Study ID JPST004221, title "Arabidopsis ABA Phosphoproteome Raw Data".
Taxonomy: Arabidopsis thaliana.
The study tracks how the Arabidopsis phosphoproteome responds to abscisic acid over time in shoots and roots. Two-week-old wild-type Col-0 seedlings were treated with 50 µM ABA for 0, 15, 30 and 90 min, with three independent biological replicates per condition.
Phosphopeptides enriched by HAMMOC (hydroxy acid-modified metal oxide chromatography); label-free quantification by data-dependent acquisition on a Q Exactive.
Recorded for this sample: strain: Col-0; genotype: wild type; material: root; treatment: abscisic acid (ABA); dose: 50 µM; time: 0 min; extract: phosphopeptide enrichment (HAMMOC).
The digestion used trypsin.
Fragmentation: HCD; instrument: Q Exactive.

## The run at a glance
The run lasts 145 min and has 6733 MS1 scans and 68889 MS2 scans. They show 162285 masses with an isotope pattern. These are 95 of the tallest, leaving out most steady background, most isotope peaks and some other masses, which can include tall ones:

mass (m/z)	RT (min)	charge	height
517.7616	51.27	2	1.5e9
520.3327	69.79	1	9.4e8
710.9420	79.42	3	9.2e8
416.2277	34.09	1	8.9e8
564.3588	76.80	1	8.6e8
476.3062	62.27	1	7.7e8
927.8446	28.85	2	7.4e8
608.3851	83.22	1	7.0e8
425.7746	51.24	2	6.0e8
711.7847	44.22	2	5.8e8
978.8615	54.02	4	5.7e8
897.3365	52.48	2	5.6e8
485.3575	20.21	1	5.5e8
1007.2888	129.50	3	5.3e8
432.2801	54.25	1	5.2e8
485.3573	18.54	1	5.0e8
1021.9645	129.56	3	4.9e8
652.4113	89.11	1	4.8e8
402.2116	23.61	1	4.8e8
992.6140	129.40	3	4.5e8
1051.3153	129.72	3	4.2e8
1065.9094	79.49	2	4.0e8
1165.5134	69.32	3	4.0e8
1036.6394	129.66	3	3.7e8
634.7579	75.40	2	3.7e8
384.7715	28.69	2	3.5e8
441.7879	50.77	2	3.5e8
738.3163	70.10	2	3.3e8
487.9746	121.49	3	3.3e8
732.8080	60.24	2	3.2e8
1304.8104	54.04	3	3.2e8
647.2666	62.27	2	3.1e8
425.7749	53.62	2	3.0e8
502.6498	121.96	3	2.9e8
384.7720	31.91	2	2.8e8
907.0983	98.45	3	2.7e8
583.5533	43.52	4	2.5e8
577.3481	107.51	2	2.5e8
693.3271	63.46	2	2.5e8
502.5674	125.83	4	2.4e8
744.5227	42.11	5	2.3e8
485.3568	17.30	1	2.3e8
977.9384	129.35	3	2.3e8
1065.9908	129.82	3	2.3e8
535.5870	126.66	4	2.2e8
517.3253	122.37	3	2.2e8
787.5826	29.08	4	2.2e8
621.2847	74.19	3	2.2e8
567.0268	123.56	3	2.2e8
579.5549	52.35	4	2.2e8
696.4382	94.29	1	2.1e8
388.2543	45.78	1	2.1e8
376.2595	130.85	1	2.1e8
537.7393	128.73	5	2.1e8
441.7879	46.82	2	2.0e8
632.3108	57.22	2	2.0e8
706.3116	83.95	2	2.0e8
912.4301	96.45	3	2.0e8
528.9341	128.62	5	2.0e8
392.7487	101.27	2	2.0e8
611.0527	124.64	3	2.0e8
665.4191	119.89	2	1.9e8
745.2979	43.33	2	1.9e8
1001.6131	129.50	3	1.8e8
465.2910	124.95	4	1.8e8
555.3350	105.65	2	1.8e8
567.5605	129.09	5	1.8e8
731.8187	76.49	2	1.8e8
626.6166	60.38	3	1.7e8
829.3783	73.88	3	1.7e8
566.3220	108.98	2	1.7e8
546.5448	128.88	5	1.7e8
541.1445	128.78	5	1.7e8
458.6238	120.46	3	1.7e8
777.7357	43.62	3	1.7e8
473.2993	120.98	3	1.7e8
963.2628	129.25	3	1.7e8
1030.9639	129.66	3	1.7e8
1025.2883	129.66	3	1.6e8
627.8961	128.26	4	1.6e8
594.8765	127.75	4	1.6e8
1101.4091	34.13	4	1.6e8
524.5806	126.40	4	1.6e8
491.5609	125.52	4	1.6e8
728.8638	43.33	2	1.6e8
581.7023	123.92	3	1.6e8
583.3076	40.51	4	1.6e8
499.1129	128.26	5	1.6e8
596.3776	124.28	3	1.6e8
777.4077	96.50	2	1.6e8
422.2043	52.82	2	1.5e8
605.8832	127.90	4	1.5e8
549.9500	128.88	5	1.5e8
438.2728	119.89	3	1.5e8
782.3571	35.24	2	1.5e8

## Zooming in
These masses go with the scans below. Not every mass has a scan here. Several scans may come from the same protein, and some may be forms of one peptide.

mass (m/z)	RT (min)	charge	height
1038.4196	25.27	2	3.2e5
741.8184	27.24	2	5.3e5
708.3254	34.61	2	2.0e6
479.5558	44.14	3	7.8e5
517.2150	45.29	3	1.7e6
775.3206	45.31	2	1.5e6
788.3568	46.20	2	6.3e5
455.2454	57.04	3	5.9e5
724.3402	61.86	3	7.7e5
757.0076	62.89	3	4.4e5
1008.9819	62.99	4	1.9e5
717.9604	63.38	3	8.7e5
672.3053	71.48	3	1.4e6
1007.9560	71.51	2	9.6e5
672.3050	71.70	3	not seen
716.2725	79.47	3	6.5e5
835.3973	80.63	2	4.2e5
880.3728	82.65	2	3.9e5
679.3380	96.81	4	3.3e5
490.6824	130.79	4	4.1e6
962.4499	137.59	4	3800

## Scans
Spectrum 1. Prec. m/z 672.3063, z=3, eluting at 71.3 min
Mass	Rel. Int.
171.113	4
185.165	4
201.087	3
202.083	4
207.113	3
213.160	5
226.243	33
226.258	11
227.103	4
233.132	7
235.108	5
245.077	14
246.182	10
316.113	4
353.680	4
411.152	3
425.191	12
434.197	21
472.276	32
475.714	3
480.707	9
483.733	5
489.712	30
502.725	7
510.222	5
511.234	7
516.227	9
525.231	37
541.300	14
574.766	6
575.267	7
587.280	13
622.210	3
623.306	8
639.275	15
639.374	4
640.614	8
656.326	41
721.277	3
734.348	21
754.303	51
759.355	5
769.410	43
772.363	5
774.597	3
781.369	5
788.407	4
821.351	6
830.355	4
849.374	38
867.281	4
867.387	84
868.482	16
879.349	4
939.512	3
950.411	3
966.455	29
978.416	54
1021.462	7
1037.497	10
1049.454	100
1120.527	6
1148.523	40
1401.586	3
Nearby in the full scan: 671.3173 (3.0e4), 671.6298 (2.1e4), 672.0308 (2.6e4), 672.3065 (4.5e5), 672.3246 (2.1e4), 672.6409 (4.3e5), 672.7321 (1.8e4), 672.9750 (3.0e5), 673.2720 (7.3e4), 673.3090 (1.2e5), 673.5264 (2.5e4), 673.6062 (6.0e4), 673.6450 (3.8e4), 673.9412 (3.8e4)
Identified fragments: {"246.182": "y2", "472.276": "y4", "639.275": "y5", "754.303": "y6", "867.387": "y7", "434.197": "y7 2+", "966.455": "y8", "483.733": "y8 2+", "1037.497": "y9", "587.280": "b5", "734.348": "b6", "849.374": "b7", "425.191": "b7 2+", "978.416": "b8", "489.712": "b8 2+", "1049.454": "b9", "525.231": "b9 2+", "1148.523": "b10", "574.766": "b10 2+", "541.300": "y5-H3PO4", "656.326": "y6-H3PO4", "769.410": "y7-H3PO4", "868.482": "y8-H3PO4", "939.512": "y9-H3PO4", "480.707": "b8-H2O 2+", "516.227": "b9-H2O 2+", "1021.462": "a9", "1120.527": "a10", "171.113": "int. AV", "185.165": "int. VL-CO", "201.087": "int. EA", "207.113": "int. SF-CO", "213.160": "int. VL", "227.103": "int. PE", "235.108": "int. SF", "245.077": "int. DE", "316.113": "int. DEA", "575.267": "b10 2+ isotope"}
Match: VRDESFDEAVLDS(+79.97)PEVK
Match confidence: 0.99
Other possibilities: n/a
From: Uncharacterized protein (At1g13360, A0A178W276)

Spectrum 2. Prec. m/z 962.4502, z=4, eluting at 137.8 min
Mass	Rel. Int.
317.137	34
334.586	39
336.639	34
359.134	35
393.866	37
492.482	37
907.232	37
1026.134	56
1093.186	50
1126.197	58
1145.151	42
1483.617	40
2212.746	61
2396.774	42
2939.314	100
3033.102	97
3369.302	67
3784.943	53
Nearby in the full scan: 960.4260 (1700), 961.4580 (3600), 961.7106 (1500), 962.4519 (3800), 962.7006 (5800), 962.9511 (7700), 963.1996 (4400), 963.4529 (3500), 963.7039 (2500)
Identified fragments: none
Match: unknown

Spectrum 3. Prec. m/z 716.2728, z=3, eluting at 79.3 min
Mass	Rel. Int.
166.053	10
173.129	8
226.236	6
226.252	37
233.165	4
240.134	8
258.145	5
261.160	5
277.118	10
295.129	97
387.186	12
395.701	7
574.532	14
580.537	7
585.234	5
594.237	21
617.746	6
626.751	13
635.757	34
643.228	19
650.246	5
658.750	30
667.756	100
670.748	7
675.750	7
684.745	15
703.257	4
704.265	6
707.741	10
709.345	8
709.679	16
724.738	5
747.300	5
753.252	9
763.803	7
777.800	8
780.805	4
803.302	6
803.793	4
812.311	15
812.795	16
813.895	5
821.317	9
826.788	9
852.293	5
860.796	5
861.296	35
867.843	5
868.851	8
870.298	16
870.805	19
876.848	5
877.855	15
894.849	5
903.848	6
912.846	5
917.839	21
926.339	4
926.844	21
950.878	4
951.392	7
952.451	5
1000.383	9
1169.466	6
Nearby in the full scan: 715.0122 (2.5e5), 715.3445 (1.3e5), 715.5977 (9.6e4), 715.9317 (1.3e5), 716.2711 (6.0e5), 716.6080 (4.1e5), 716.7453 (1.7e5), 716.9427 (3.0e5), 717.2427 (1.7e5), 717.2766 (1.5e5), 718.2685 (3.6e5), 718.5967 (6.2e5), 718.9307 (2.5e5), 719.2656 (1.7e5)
Identified fragments: none
Match: not identified

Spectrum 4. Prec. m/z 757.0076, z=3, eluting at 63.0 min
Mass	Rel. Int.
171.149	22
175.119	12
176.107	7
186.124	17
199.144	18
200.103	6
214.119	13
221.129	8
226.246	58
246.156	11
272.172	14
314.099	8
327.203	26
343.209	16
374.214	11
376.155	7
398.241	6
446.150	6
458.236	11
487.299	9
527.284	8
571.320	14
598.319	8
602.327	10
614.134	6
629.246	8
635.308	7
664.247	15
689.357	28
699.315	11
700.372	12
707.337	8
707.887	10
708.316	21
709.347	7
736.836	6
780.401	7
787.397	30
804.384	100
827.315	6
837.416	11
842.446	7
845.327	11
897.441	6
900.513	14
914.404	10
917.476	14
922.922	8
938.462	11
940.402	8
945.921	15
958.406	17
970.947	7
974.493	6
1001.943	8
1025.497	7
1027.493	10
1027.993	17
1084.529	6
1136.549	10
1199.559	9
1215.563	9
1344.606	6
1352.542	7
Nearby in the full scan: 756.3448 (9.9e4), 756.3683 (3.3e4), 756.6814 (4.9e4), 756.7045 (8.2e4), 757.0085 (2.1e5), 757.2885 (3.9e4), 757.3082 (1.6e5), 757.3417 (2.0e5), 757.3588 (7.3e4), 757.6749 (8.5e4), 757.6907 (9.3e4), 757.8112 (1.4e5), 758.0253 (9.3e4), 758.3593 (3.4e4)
Identified fragments: {"175.119": "y1", "246.156": "y2", "374.214": "y3", "487.299": "y4", "602.327": "y5", "689.357": "y6", "804.384": "y7", "917.476": "y8", "974.493": "y9", "199.144": "b2", "327.203": "b3", "398.241": "b4", "527.284": "b5", "598.319": "b6", "1352.542": "b14", "1215.563": "y12-H3PO4", "1344.606": "y13-H3PO4", "736.836": "y15-H3PO4 2+", "922.922": "y19-H3PO4 2+", "938.462": "b10-H2O", "171.149": "a2", "200.103": "int. QA"}
Match: VVQAEATGAEDS(+79.97)GGIDSDLQAR
Match confidence: 0.95
Other possibilities: n/a
From: Vacuolar protein sorting-associated protein 2 homolog 1 (VPS2.1, Q9SKI2)

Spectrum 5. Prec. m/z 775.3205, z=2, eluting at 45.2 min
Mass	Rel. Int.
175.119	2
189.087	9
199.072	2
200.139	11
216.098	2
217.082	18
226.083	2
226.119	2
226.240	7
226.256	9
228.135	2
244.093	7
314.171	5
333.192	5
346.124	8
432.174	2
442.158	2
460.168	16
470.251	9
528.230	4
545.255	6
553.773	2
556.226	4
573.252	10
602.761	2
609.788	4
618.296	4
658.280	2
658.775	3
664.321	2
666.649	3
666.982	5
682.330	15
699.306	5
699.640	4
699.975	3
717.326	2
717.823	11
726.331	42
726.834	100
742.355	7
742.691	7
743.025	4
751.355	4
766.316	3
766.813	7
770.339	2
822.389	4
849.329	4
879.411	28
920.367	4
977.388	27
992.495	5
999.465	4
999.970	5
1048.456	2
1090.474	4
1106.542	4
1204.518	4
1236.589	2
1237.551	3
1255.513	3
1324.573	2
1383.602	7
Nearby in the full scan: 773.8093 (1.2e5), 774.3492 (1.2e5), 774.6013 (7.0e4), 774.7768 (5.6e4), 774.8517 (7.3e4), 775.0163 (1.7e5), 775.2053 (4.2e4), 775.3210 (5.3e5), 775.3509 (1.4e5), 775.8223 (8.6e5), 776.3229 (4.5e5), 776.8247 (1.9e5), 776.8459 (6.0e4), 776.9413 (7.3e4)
Identified fragments: {"333.192": "y2", "470.251": "y3", "682.330": "y5", "849.329": "y6", "920.367": "y7", "977.388": "y8", "1090.474": "y9", "1204.518": "y10", "602.761": "y10 2+", "217.082": "b2", "346.124": "b3", "460.168": "b4", "573.252": "b5", "664.321": "y5-H2O", "751.355": "y6-H3PO4", "822.389": "y7-H3PO4", "879.411": "y8-H3PO4", "992.495": "y9-H3PO4", "1106.542": "y10-H3PO4", "553.773": "y10-H3PO4 2+", "618.296": "y11-H3PO4 2+", "658.280": "y11-H2O 2+", "658.775": "y11-NH3 2+", "199.072": "b2-H2O", "442.158": "b4-H2O", "556.226": "b5-NH3", "770.339": "b8-H3PO4", "189.087": "a2", "432.174": "a4", "545.255": "a5", "726.331": "p-H3PO4 2+", "766.316": "p-H2O 2+", "766.813": "p-NH3 2+", "200.139": "int. NI-CO", "216.098": "int. EN-CO", "226.083": "int. EN-H2O", "228.135": "int. NI", "244.093": "int. EN"}
Match: SEENIGAS(+79.97)PDHWK
Match confidence: 0.99
Other possibilities: n/a
From: Ser-Thr protein kinase-like protein (Q9LSH3)

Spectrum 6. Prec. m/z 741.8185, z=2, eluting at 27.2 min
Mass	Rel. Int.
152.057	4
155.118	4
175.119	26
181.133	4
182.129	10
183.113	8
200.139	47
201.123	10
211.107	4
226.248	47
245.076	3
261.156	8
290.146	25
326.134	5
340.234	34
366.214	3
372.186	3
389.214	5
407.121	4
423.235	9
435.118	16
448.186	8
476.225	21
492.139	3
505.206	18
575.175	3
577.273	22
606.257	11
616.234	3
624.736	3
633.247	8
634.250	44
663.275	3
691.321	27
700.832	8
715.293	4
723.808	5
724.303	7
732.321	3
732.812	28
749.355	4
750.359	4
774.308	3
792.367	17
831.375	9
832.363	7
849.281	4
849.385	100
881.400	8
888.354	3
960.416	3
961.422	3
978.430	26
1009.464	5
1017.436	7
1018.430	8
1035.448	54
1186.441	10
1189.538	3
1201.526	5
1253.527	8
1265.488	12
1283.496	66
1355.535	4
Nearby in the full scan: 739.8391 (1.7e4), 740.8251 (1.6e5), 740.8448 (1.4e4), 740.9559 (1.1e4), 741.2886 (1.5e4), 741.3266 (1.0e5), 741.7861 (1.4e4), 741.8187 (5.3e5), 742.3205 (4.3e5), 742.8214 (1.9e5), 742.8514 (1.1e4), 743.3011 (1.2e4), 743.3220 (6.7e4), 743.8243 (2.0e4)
Identified fragments: {"175.119": "y1", "290.146": "y2", "476.225": "y3", "577.273": "y4", "691.321": "y5", "792.367": "y6", "849.385": "y7", "978.430": "y8", "1035.448": "y9", "1186.441": "y10", "1283.496": "y11", "200.139": "b2", "448.186": "b4", "505.206": "b5", "634.250": "b6", "831.375": "y7-H2O", "832.363": "y7-NH3", "960.416": "y8-H2O", "1017.436": "y9-H2O", "1018.430": "y9-NH3", "1265.488": "y11-H2O", "633.247": "y11-H2O 2+", "182.129": "b2-H2O", "183.113": "b2-NH3", "616.234": "b6-H2O", "774.308": "b8-H2O", "888.354": "b9-H2O", "606.257": "a6", "732.812": "p-H2O 2+", "435.118": "int. PC(+47.98)GE", "492.139": "int. PC(+47.98)GEG", "961.422": "y8-H2O isotope"}
Match: KAPC(+47.98)GEGTNTWDR
Match confidence: 0.90
Other possibilities: n/a
From: Small ribosomal subunit protein uS10z/uS10x (RPS20A, P49200) (or a close relative)

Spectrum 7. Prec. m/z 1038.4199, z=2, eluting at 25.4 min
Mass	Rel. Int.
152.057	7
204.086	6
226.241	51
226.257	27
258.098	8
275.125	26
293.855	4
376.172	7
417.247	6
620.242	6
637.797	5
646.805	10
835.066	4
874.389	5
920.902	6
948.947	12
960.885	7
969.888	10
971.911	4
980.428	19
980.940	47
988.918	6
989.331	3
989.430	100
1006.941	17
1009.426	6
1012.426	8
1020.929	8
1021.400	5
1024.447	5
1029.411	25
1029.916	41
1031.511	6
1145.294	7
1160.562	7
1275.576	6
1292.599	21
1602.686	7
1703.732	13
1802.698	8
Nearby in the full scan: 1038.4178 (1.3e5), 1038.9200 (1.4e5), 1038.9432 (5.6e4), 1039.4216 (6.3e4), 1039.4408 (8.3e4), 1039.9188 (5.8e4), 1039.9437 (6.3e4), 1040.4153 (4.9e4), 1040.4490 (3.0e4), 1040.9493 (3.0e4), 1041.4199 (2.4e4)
Identified fragments: {"417.247": "y3", "1031.511": "y9", "1160.562": "y10", "1275.576": "y11", "969.888": "y16 2+", "275.125": "b2", "376.172": "b3", "620.242": "b5", "1602.686": "y14-H3PO4", "1703.732": "y15-H3PO4", "920.902": "y16-H3PO4 2+", "960.885": "y16-H2O 2+", "989.430": "p-H3PO4 2+", "1029.411": "p-H2O 2+", "1029.916": "p-H2O 2+ isotope"}
Match: HHTEDT(+79.97)DENTQAAEIER
Match confidence: 0.99
Other possibilities: n/a
From: Guanine nucleotide-binding protein alpha-1 subunit (GPA1, P18064)

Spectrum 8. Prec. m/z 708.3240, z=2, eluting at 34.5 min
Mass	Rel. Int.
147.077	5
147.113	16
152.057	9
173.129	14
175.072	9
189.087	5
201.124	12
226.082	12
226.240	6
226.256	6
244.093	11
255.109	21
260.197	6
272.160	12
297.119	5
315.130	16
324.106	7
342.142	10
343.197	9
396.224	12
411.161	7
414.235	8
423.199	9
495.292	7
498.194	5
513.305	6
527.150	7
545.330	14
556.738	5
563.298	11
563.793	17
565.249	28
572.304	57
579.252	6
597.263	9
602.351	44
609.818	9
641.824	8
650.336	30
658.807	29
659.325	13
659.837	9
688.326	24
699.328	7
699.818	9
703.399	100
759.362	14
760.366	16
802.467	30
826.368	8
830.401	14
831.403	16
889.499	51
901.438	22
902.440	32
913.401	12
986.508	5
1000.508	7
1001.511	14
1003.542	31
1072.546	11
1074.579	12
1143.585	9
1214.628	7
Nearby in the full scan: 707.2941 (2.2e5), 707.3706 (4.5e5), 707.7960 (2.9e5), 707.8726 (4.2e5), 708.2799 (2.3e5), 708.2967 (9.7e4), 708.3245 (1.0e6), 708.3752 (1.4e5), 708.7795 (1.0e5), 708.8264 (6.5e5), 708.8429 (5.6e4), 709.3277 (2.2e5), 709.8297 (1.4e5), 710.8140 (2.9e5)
Identified fragments: {"147.113": "y1", "260.197": "y2", "545.330": "y5", "602.351": "y6", "703.399": "y7", "802.467": "y8", "889.499": "y9", "1003.542": "y10", "1074.579": "y11", "175.072": "b2", "527.150": "b5", "343.197": "y7-H2O 2+", "986.508": "y10-NH3", "572.304": "y12-H3PO4 2+", "244.093": "b3-H3PO4", "315.130": "b4-H3PO4", "147.077": "a2", "699.818": "p-NH3 2+", "189.087": "int. ST"}
Match: SSS(+79.97)ANSVTGPSTIK
Match confidence: 0.95
Other possibilities: n/a
From: ABC transporter B family member 15 (ABCB15, Q9LHD1)
Likely co-fragmented peptide: TVAAAVAAAPENSNK, charge 2, m/z 707.37; its peaks: b2 201.124, b3 272.160, b5 414.235, b6 513.305, y6 688.326, y7 759.362, y8 830.401, y9 901.438, y10 1000.508

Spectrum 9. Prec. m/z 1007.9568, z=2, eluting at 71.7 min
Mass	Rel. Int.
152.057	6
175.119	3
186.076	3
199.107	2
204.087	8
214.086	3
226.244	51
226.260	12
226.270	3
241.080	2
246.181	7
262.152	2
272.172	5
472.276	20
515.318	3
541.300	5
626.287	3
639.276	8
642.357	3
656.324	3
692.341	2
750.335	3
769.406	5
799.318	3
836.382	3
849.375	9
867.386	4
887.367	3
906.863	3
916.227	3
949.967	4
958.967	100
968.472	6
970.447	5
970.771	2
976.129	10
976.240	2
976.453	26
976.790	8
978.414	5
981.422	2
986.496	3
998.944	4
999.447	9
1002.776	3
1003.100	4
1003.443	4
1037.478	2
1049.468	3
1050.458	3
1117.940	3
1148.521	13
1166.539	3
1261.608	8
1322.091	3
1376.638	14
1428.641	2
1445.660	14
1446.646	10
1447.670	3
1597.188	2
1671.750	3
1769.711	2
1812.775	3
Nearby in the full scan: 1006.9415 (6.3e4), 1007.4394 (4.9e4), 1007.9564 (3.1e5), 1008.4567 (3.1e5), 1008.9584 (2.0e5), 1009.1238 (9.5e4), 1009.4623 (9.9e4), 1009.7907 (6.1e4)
The same neutral mass as scan 1, at another charge and at about the same time. Shared peaks include that scan's b8, b9, b10, y2, y4, y5, y7 and y9.
Identified fragments: {"246.181": "y2", "472.276": "y4", "639.276": "y5", "867.386": "y7", "1037.478": "y9", "1166.539": "y10", "1428.641": "y12", "849.375": "b7", "978.414": "b8", "1049.468": "b9", "1148.521": "b10", "1261.608": "b11", "1376.638": "b12", "1769.711": "b15", "541.300": "y5-H3PO4", "656.324": "y6-H3PO4", "769.406": "y7-H3PO4", "1445.660": "b13-H3PO4", "1671.750": "b15-H3PO4", "836.382": "b15-H3PO4 2+", "958.967": "p-H3PO4 2+", "998.944": "p-H2O 2+", "999.447": "p-NH3 2+"}
Match: VRDESFDEAVLDS(+79.97)PEVK
Match confidence: 0.99
Other possibilities: n/a
From: Uncharacterized protein (At1g13360, A0A178W276)

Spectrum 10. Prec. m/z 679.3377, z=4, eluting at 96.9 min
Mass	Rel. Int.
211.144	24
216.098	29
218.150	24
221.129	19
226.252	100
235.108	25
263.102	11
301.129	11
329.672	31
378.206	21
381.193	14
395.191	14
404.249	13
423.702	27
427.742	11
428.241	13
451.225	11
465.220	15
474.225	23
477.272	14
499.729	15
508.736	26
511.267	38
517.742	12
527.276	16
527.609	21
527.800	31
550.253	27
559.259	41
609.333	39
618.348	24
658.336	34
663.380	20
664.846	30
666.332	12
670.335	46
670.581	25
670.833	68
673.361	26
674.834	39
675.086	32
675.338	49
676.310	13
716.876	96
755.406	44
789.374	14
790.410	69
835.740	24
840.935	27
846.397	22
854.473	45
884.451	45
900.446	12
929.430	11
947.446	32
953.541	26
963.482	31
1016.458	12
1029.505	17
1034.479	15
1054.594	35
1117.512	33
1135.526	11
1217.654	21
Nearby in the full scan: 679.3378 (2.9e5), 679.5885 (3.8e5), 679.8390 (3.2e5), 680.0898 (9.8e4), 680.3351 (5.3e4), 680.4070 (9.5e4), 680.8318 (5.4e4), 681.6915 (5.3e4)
Identified fragments: {"218.150": "y2", "404.249": "y4", "618.348": "y6", "755.406": "y7", "378.206": "y7 2+", "854.473": "y8", "427.742": "y8 2+", "953.541": "y9", "477.272": "y9 2+", "1054.594": "y10", "527.800": "y10 2+", "1217.654": "y11", "609.333": "y11 2+", "673.361": "y12 2+", "716.876": "y13 2+", "790.410": "y14 2+", "527.276": "y14 3+", "840.935": "y15 2+", "884.451": "y16 2+", "963.482": "y18 2+", "211.144": "b2", "511.267": "b4", "658.336": "b5", "329.672": "b5 2+", "789.374": "b6", "395.191": "b6 2+", "846.397": "b7", "423.702": "b7 2+", "947.446": "b8", "474.225": "b8 2+", "1034.479": "b9", "517.742": "b9 2+", "1135.526": "b10", "664.846": "y12-NH3 2+", "929.430": "b8-H2O", "465.220": "b8-H2O 2+", "1016.458": "b9-H2O", "508.736": "b9-H2O 2+", "1117.512": "b10-H2O", "559.259": "b10-H2O 2+", "676.310": "b12-H2O 2+", "674.834": "p-H2O 4+", "675.086": "p-NH3 4+", "216.098": "int. SQ", "235.108": "int. FS", "301.129": "int. YH", "527.609": "y14 3+ isotope", "675.338": "p-NH3 4+ isotope"}
Match: PIYHFMGTSTFSQYTVVHDVSVAK
Match confidence: 0.90
Other possibilities: n/a
From: Alcohol dehydrogenase class-3 (ADH2, Q96533)

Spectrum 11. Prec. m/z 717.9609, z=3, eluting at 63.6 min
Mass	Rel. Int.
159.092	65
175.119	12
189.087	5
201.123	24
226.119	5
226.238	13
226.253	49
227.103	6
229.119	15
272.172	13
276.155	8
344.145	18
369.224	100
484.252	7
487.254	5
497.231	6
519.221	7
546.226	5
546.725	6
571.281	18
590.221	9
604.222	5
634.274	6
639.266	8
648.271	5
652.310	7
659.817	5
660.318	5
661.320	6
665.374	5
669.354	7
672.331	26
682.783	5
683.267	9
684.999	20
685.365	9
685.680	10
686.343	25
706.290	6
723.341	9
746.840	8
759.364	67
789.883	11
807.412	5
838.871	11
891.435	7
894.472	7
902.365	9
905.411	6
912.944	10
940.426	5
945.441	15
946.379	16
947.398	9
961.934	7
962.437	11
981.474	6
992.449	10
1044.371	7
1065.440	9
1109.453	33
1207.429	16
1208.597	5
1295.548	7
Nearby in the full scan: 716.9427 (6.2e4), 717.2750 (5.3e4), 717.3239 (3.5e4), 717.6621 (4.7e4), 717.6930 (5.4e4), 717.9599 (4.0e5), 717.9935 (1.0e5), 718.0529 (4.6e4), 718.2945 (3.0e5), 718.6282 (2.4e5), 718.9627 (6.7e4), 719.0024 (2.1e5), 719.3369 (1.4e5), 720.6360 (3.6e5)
Identified fragments: {"175.119": "y1", "272.172": "y2", "369.224": "y3", "484.252": "y4", "571.281": "y5", "672.331": "y6", "759.364": "y7", "945.441": "y8", "1044.371": "b8", "1207.429": "b9", "604.222": "b9 2+", "1109.453": "b9-H3PO4", "648.271": "b10-H3PO4 2+", "189.087": "int. ST", "159.092": "imm(W)"}
Match: T(+79.97)SERYPDDYWSTSDPPR
Match confidence: 0.60
Other possibilities: TS(+79.97)ERYPDDYWSTSDPPR 0.35
From: Phosphatidylinositol 4-phosphate 5-kinase 8 (PIP5K8, Q8RY89)

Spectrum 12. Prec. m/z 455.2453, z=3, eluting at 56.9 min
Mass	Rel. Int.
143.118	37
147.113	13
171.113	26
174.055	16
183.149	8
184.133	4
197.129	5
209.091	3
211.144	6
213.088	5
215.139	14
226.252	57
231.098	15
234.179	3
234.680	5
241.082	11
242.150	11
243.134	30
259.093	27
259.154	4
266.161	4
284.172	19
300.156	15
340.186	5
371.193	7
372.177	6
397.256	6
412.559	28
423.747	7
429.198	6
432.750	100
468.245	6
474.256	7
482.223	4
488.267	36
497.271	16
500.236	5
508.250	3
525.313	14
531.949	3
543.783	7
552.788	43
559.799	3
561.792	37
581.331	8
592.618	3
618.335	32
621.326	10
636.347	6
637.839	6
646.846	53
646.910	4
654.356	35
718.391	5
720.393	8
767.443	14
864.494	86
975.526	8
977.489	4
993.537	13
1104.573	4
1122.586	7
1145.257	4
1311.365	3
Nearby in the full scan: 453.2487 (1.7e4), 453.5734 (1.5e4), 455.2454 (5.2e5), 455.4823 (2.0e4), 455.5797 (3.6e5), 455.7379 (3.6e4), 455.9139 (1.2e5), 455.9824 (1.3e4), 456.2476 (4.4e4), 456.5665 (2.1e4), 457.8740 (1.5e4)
Identified fragments: {"147.113": "y1", "284.172": "y2", "397.256": "y3", "525.313": "y4", "654.356": "y5", "767.443": "y6", "864.494": "y7", "432.750": "y7 2+", "993.537": "y8", "497.271": "y8 2+", "1122.586": "y9", "561.792": "y9 2+", "618.335": "y10 2+", "412.559": "y10 3+", "646.846": "y11 2+", "242.150": "b3", "371.193": "b4", "500.236": "b5", "266.161": "y2-H2O", "636.347": "y5-H2O", "423.747": "y7-H2O 2+", "975.526": "y8-H2O", "488.267": "y8-H2O 2+", "1104.573": "y9-H2O", "552.788": "y9-H2O 2+", "637.839": "y11-H2O 2+", "482.223": "b5-H2O", "143.118": "int. GL-CO", "171.113": "int. GL", "183.149": "int. PL-CO", "211.144": "int. PL", "215.139": "int. LE-CO", "231.098": "int. EE-CO", "241.082": "int. EE-H2O", "243.134": "int. LE", "259.093": "int. EE", "300.156": "int. GLE", "340.186": "int. EPL", "372.177": "int. LEE", "429.198": "int. GLEE", "468.245": "int. PLEQ", "508.250": "int. EQIH", "581.331": "int. PLEQI", "718.391": "int. PLEQIH"}
Match: AGLEEPLEQIHK
Match confidence: 0.99
Other possibilities: n/a
From: Small ribosomal subunit protein uS10z/uS10x (RPS20A, P49200)

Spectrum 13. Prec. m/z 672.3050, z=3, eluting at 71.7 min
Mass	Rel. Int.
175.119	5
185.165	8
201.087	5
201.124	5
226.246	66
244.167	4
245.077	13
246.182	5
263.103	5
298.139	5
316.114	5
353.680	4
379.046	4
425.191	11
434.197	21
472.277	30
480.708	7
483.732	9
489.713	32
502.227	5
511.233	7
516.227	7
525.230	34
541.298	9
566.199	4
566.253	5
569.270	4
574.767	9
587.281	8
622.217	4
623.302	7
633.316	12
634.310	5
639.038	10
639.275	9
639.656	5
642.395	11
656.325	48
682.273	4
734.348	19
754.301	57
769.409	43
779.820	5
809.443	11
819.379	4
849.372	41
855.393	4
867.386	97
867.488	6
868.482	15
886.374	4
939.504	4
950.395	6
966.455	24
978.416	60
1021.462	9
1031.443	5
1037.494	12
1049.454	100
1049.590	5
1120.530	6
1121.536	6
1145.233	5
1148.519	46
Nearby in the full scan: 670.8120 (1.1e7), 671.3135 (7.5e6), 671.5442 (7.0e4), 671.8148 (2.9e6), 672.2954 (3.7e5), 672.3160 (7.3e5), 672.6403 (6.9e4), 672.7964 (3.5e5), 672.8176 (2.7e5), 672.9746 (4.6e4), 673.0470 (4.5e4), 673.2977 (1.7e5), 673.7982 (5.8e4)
The same precursor as scan 1 and at about the same time. Shared peaks include scan 1's y4, y5, y6, y7, y7 2+, y8, y8 2+ and y9.
Identified fragments: {"246.182": "y2", "472.277": "y4", "639.275": "y5", "754.301": "y6", "867.386": "y7", "434.197": "y7 2+", "966.455": "y8", "483.732": "y8 2+", "1037.494": "y9", "587.281": "b5", "734.348": "b6", "849.372": "b7", "425.191": "b7 2+", "978.416": "b8", "489.713": "b8 2+", "1049.454": "b9", "525.230": "b9 2+", "1148.519": "b10", "574.767": "b10 2+", "541.298": "y5-H3PO4", "656.325": "y6-H3PO4", "769.409": "y7-H3PO4", "868.482": "y8-H3PO4", "569.270": "b5-H2O", "480.708": "b8-H2O 2+", "1031.443": "b9-H2O", "516.227": "b9-H2O 2+", "566.253": "b10-NH3 2+", "1021.462": "a9", "1120.530": "a10", "201.087": "int. EA", "245.077": "int. DE", "263.103": "int. FD", "316.114": "int. DEA", "1121.536": "a10 isotope"}
Match: VRDESFDEAVLDS(+79.97)PEVK
Match confidence: 0.99
Other possibilities: n/a
From: Uncharacterized protein (At1g13360, A0A178W276)

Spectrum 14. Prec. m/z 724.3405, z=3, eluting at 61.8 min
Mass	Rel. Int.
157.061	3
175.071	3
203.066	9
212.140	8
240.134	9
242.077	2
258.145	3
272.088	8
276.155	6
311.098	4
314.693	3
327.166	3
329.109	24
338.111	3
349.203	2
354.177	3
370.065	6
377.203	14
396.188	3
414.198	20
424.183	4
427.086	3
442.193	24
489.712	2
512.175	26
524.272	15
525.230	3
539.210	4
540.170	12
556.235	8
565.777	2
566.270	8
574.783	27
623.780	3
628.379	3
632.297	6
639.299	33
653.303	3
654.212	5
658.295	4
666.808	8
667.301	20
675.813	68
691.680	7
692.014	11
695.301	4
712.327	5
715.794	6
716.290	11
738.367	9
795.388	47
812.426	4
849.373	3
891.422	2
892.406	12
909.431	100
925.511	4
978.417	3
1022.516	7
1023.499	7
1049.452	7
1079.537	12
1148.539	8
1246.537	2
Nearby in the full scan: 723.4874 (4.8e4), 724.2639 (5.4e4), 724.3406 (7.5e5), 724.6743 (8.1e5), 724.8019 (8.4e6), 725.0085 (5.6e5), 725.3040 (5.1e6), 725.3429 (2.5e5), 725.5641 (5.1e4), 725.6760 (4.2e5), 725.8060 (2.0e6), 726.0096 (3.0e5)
Compared with scan 9, the neutral mass is about 156.10 Da heavier. Recurring here: that scan's b7, b8 and b9. Shifted by that mass: scan 9's y4 to 628.379 (y5 here), y7 to 1023.499 (y8 here).
Identified fragments: {"628.379": "y5", "314.693": "y5 2+", "1023.499": "y8", "849.373": "b7", "978.417": "b8", "489.712": "b8 2+", "1049.452": "b9", "525.230": "b9 2+", "349.203": "y6-H3PO4 2+", "812.426": "y7-H3PO4", "925.511": "y8-H3PO4", "653.303": "y11-NH3 2+", "909.431": "y16-H3PO4 2+", "354.177": "b3-NH3", "691.680": "p-H3PO4 3+", "692.014": "p-H3PO4 3+ isotope"}
Match: VRDESFDEAVLDS(+79.97)PEVKR
Match confidence: 0.90
Other possibilities: n/a
From: Uncharacterized protein (At1g13360, A0A178W276)

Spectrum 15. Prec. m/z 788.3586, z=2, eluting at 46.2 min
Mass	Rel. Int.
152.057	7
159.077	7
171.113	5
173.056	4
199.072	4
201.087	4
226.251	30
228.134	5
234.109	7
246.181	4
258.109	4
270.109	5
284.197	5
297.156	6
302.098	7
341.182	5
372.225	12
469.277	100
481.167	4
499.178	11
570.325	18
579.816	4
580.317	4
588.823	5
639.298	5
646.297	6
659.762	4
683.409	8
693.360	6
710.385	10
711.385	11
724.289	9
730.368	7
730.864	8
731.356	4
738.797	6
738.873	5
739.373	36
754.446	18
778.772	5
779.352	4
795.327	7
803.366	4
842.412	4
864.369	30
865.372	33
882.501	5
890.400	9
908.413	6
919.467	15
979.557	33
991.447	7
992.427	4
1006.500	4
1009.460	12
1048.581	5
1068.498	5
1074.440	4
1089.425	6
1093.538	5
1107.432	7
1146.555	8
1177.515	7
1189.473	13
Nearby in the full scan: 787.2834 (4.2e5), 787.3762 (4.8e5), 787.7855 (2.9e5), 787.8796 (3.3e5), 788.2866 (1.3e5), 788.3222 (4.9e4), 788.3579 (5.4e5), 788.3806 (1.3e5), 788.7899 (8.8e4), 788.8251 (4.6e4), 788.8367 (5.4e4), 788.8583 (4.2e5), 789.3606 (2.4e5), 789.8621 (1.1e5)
Identified fragments: {"372.225": "y3", "469.277": "y4", "570.325": "y5", "683.409": "y6", "754.446": "y7", "882.501": "y9", "979.557": "y10", "1146.555": "y11", "173.056": "b2", "302.098": "b3", "1107.432": "b11", "1048.581": "y11-H3PO4", "588.823": "y12-H3PO4 2+", "499.178": "b5-H3PO4", "724.289": "b8-H3PO4", "795.327": "b9-H3PO4", "908.413": "b10-H3PO4", "1009.460": "b11-H3PO4", "1089.425": "b11-H2O", "739.373": "p-H3PO4 2+", "779.352": "p-H2O 2+", "258.109": "int. EQ", "297.156": "int. PGAA"}
Match: DGEQS(+79.97)PGAALTPPQK
Match confidence: 0.99
Other possibilities: n/a
From: Methylthioalkylmalate synthase 3, chloroplastic (MAM3, Q9FN52)

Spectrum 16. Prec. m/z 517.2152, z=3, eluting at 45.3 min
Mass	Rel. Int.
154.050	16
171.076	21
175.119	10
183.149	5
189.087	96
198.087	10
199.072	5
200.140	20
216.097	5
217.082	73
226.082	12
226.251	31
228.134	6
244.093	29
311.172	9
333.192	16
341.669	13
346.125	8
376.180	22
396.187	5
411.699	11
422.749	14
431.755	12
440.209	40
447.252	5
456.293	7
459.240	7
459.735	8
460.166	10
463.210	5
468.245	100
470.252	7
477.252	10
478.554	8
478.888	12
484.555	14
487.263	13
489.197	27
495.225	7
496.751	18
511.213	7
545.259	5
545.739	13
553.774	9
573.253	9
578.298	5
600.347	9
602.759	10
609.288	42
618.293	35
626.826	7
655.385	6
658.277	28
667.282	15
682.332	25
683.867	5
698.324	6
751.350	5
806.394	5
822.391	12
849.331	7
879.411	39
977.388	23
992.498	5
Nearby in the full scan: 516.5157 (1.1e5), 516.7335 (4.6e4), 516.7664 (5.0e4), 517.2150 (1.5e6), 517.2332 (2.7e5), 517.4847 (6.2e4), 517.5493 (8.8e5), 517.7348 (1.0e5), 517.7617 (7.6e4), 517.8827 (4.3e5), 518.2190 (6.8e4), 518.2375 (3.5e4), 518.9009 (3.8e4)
Same neutral mass as scan 5, at another charge and at about the same time. The peaks in common include that scan's b4, b5, y2, y3, y5, y6, y8 and y10 2+.
Identified fragments: {"333.192": "y2", "470.252": "y3", "682.332": "y5", "341.669": "y5 2+", "849.331": "y6", "977.388": "y8", "489.197": "y8 2+", "545.739": "y9 2+", "602.759": "y10 2+", "667.282": "y11 2+", "217.082": "b2", "346.125": "b3", "460.166": "b4", "573.253": "b5", "751.350": "y6-H3PO4", "376.180": "y6-H3PO4 2+", "822.391": "y7-H3PO4", "411.699": "y7-H3PO4 2+", "879.411": "y8-H3PO4", "440.209": "y8-H3PO4 2+", "992.498": "y9-H3PO4", "496.751": "y9-H3PO4 2+", "553.774": "y10-H3PO4 2+", "618.293": "y11-H3PO4 2+", "658.277": "y11-H2O 2+", "199.072": "b2-H2O", "189.087": "a2", "545.259": "a5", "484.555": "p-H3PO4 3+", "511.213": "p-H2O 3+", "200.140": "int. NI-CO", "216.097": "int. EN-CO", "226.082": "int. EN-H2O", "228.134": "int. NI", "244.093": "int. EN"}
Match: SEENIGAS(+79.97)PDHWK
Match confidence: 0.99
Other possibilities: n/a
From: Ser-Thr protein kinase-like protein (Q9LSH3)

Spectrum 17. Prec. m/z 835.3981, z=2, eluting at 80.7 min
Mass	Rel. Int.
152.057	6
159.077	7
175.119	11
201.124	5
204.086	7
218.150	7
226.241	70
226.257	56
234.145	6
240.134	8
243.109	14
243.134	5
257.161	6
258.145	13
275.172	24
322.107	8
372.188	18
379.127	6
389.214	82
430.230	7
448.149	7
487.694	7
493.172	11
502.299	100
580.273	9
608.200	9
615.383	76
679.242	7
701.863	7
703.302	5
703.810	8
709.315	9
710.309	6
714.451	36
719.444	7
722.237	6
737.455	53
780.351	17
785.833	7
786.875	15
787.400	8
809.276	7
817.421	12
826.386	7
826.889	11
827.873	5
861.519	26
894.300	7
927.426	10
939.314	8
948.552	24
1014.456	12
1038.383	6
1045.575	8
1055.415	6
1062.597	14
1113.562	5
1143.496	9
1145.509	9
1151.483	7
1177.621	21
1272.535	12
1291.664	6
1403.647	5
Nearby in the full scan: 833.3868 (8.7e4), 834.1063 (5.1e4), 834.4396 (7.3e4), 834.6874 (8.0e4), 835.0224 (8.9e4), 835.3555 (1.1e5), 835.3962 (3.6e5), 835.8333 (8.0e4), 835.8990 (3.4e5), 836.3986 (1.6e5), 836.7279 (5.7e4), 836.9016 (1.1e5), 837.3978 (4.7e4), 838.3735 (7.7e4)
Identified fragments: {"275.172": "y2", "389.214": "y3", "502.299": "y4", "615.383": "y5", "714.451": "y6", "861.519": "y7", "948.552": "y8", "1062.597": "y9", "1177.621": "y10", "1291.664": "y11", "322.107": "b3", "379.127": "b4", "493.172": "b5", "608.200": "b6", "722.237": "b7", "809.276": "b8", "1055.415": "b10", "257.161": "y2-H2O", "258.145": "y2-NH3", "372.188": "y3-NH3", "1045.575": "y9-NH3", "939.314": "b9-NH3", "1038.383": "b10-NH3", "826.386": "p-H2O 2+", "826.889": "p-NH3 2+", "243.109": "int. NQ"}
Match: VC(+47.98)AGNDNSFVILNQK
Match confidence: 0.85
Other possibilities: n/a
From: T-complex protein 1 subunit zeta 1 (CCT6A, Q9M888)

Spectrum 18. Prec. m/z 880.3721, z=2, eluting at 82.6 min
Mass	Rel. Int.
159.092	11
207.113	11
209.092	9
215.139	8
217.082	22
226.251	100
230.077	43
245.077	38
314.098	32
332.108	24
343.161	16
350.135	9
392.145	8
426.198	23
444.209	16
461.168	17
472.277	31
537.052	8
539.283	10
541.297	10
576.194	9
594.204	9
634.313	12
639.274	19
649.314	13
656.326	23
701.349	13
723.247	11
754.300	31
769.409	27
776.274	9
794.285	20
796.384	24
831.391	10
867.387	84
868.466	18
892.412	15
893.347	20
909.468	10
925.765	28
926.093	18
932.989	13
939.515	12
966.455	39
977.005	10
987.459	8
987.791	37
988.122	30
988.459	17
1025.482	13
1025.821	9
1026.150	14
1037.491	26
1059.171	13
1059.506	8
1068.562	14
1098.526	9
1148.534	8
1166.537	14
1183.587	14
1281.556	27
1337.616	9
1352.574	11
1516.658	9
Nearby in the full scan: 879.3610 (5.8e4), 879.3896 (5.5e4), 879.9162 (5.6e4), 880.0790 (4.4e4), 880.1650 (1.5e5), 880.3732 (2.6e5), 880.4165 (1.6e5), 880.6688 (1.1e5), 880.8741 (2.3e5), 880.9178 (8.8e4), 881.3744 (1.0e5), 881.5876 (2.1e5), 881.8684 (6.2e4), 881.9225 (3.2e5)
Relative to scan 13, this peptide measures about 255.16 Da lighter. Recurring here: scan 13's y4, y5, y6, y7, y8 and y9. Moved by the same mass: scan 13's b5 to 332.108 (b3 here), b7 to 594.204 (b5 here), b8 to 723.247 (b6 here), b9 to 794.285 (b7 here), b10 to 893.347 (b8 here).
Identified fragments: {"472.277": "y4", "639.274": "y5", "754.300": "y6", "867.387": "y7", "966.455": "y8", "1037.491": "y9", "1166.537": "y10", "1281.556": "y11", "245.077": "b2", "332.108": "b3", "594.204": "b5", "723.247": "b6", "794.285": "b7", "893.347": "b8", "541.297": "y5-H3PO4", "656.326": "y6-H3PO4", "769.409": "y7-H3PO4", "939.515": "y9-H3PO4", "1068.562": "y10-H3PO4", "1148.534": "y10-H2O", "1183.587": "y11-H3PO4", "314.098": "b3-H2O", "461.168": "b4-H2O", "576.194": "b5-H2O", "776.274": "b7-H2O", "217.082": "a2", "350.135": "int. SFD", "392.145": "int. FDE"}
Match: DESFDEAVLDS(+79.97)PEVK
Match confidence: 0.99
Other possibilities: n/a
From: Uncharacterized protein (At1g13360, A0A178W276)

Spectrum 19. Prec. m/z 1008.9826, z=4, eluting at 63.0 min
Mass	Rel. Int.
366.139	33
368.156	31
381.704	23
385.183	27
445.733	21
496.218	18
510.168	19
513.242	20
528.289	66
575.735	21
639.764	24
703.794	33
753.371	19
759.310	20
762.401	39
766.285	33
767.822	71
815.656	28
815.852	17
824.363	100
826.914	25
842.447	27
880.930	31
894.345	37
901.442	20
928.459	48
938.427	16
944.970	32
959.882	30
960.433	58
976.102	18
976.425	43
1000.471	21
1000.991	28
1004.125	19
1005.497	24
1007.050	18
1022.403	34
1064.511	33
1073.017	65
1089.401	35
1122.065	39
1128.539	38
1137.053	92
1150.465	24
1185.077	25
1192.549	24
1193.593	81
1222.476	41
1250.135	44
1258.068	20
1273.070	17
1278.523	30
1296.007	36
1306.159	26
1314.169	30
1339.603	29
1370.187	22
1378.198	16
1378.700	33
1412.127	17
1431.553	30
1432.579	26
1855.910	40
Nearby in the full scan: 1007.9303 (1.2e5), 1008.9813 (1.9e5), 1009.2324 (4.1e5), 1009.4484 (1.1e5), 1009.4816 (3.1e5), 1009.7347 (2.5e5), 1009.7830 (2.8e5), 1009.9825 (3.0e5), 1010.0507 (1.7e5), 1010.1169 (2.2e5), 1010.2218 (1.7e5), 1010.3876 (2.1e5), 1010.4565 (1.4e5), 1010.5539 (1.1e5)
Identified fragments: {"528.289": "y4", "762.401": "y6", "381.704": "y6 2+", "445.733": "y7 2+", "880.930": "y14 2+", "944.970": "y15 2+", "1073.017": "y17 2+", "1137.053": "y18 2+", "1193.593": "y19 2+", "1250.135": "y20 2+", "1314.169": "y21 2+", "1378.198": "y22 2+", "510.168": "b5", "766.285": "b7", "894.345": "b8", "1022.403": "b9", "1150.465": "b10", "1278.523": "b11", "1000.471": "y16-NH3 2+", "1064.511": "y17-NH3 2+", "1128.539": "y18-NH3 2+", "1185.077": "y19-NH3 2+", "385.183": "int. QQQ", "513.242": "int. QQQQ", "1378.700": "y22 2+ isotope"}
Match: M(+15.99)GGTM(+15.99)QQQQQQQQLLQQQQQQMQQLNQPHPQQR
Match confidence: 0.99
Other possibilities: n/a
From: ABSCISIC ACID-INSENSITIVE 5-like protein 7 (ABF4, Q9M7Q2)

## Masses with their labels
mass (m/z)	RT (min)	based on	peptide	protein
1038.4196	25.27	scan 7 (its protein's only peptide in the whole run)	HHTEDT(+79.97)DENTQAAEIER	GPA1 (rests on one peptide)
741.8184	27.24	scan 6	KAPC(+47.98)GEGTNTWDR	RPS20A (or a close relative)
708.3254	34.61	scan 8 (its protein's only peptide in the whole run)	SSS(+79.97)ANSVTGPSTIK	ABCB15 (rests on one peptide)
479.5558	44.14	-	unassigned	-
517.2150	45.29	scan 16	SEENIGAS(+79.97)PDHWK	Ser-Thr protein kinase-like protein (Q9LSH3)
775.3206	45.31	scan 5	SEENIGAS(+79.97)PDHWK	Ser-Thr protein kinase-like protein (Q9LSH3)
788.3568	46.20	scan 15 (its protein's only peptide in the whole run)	DGEQS(+79.97)PGAALTPPQK	MAM3 (rests on one peptide)
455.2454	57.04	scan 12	AGLEEPLEQIHK	RPS20A
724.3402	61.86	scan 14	VRDESFDEAVLDS(+79.97)PEVKR	Uncharacterized protein (A0A178W276)
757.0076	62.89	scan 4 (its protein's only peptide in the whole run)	VVQAEATGAEDS(+79.97)GGIDSDLQAR	VPS2.1 (rests on one peptide)
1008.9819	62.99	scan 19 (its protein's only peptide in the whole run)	M(+15.99)GGTM(+15.99)QQQQQQQQLLQQQQQQMQQLNQPHPQQR	ABF4 (rests on one peptide)
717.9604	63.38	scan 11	T(+79.97)SERYPDDYWSTSDPPR (site uncertain)	PIP5K8
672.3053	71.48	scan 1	VRDESFDEAVLDS(+79.97)PEVK	Uncharacterized protein (A0A178W276)
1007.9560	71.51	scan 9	VRDESFDEAVLDS(+79.97)PEVK	Uncharacterized protein (A0A178W276)
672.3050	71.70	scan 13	VRDESFDEAVLDS(+79.97)PEVK	Uncharacterized protein (A0A178W276)
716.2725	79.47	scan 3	unassigned	-
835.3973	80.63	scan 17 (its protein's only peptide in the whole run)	VC(+47.98)AGNDNSFVILNQK	CCT6A (rests on one peptide)
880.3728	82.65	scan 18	DESFDEAVLDS(+79.97)PEVK	Uncharacterized protein (A0A178W276)
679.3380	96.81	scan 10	PIYHFMGTSTFSQYTVVHDVSVAK	ADH2
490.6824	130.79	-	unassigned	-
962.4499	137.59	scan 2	unassigned	-

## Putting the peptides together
- Scans 1, 9, 13, 14 and 18: 3 peptides of Uncharacterized protein (At1g13360, A0A178W276). These scans cover residues 19-36 of its 194 residues.
- Scans 6 and 12: 2 peptides of Small ribosomal subunit protein uS10z/uS10x (RPS20A, P49200). These scans cover residues 13-24 and 72-84 of its 124 residues. 1 of the peptides could also come from a close relative.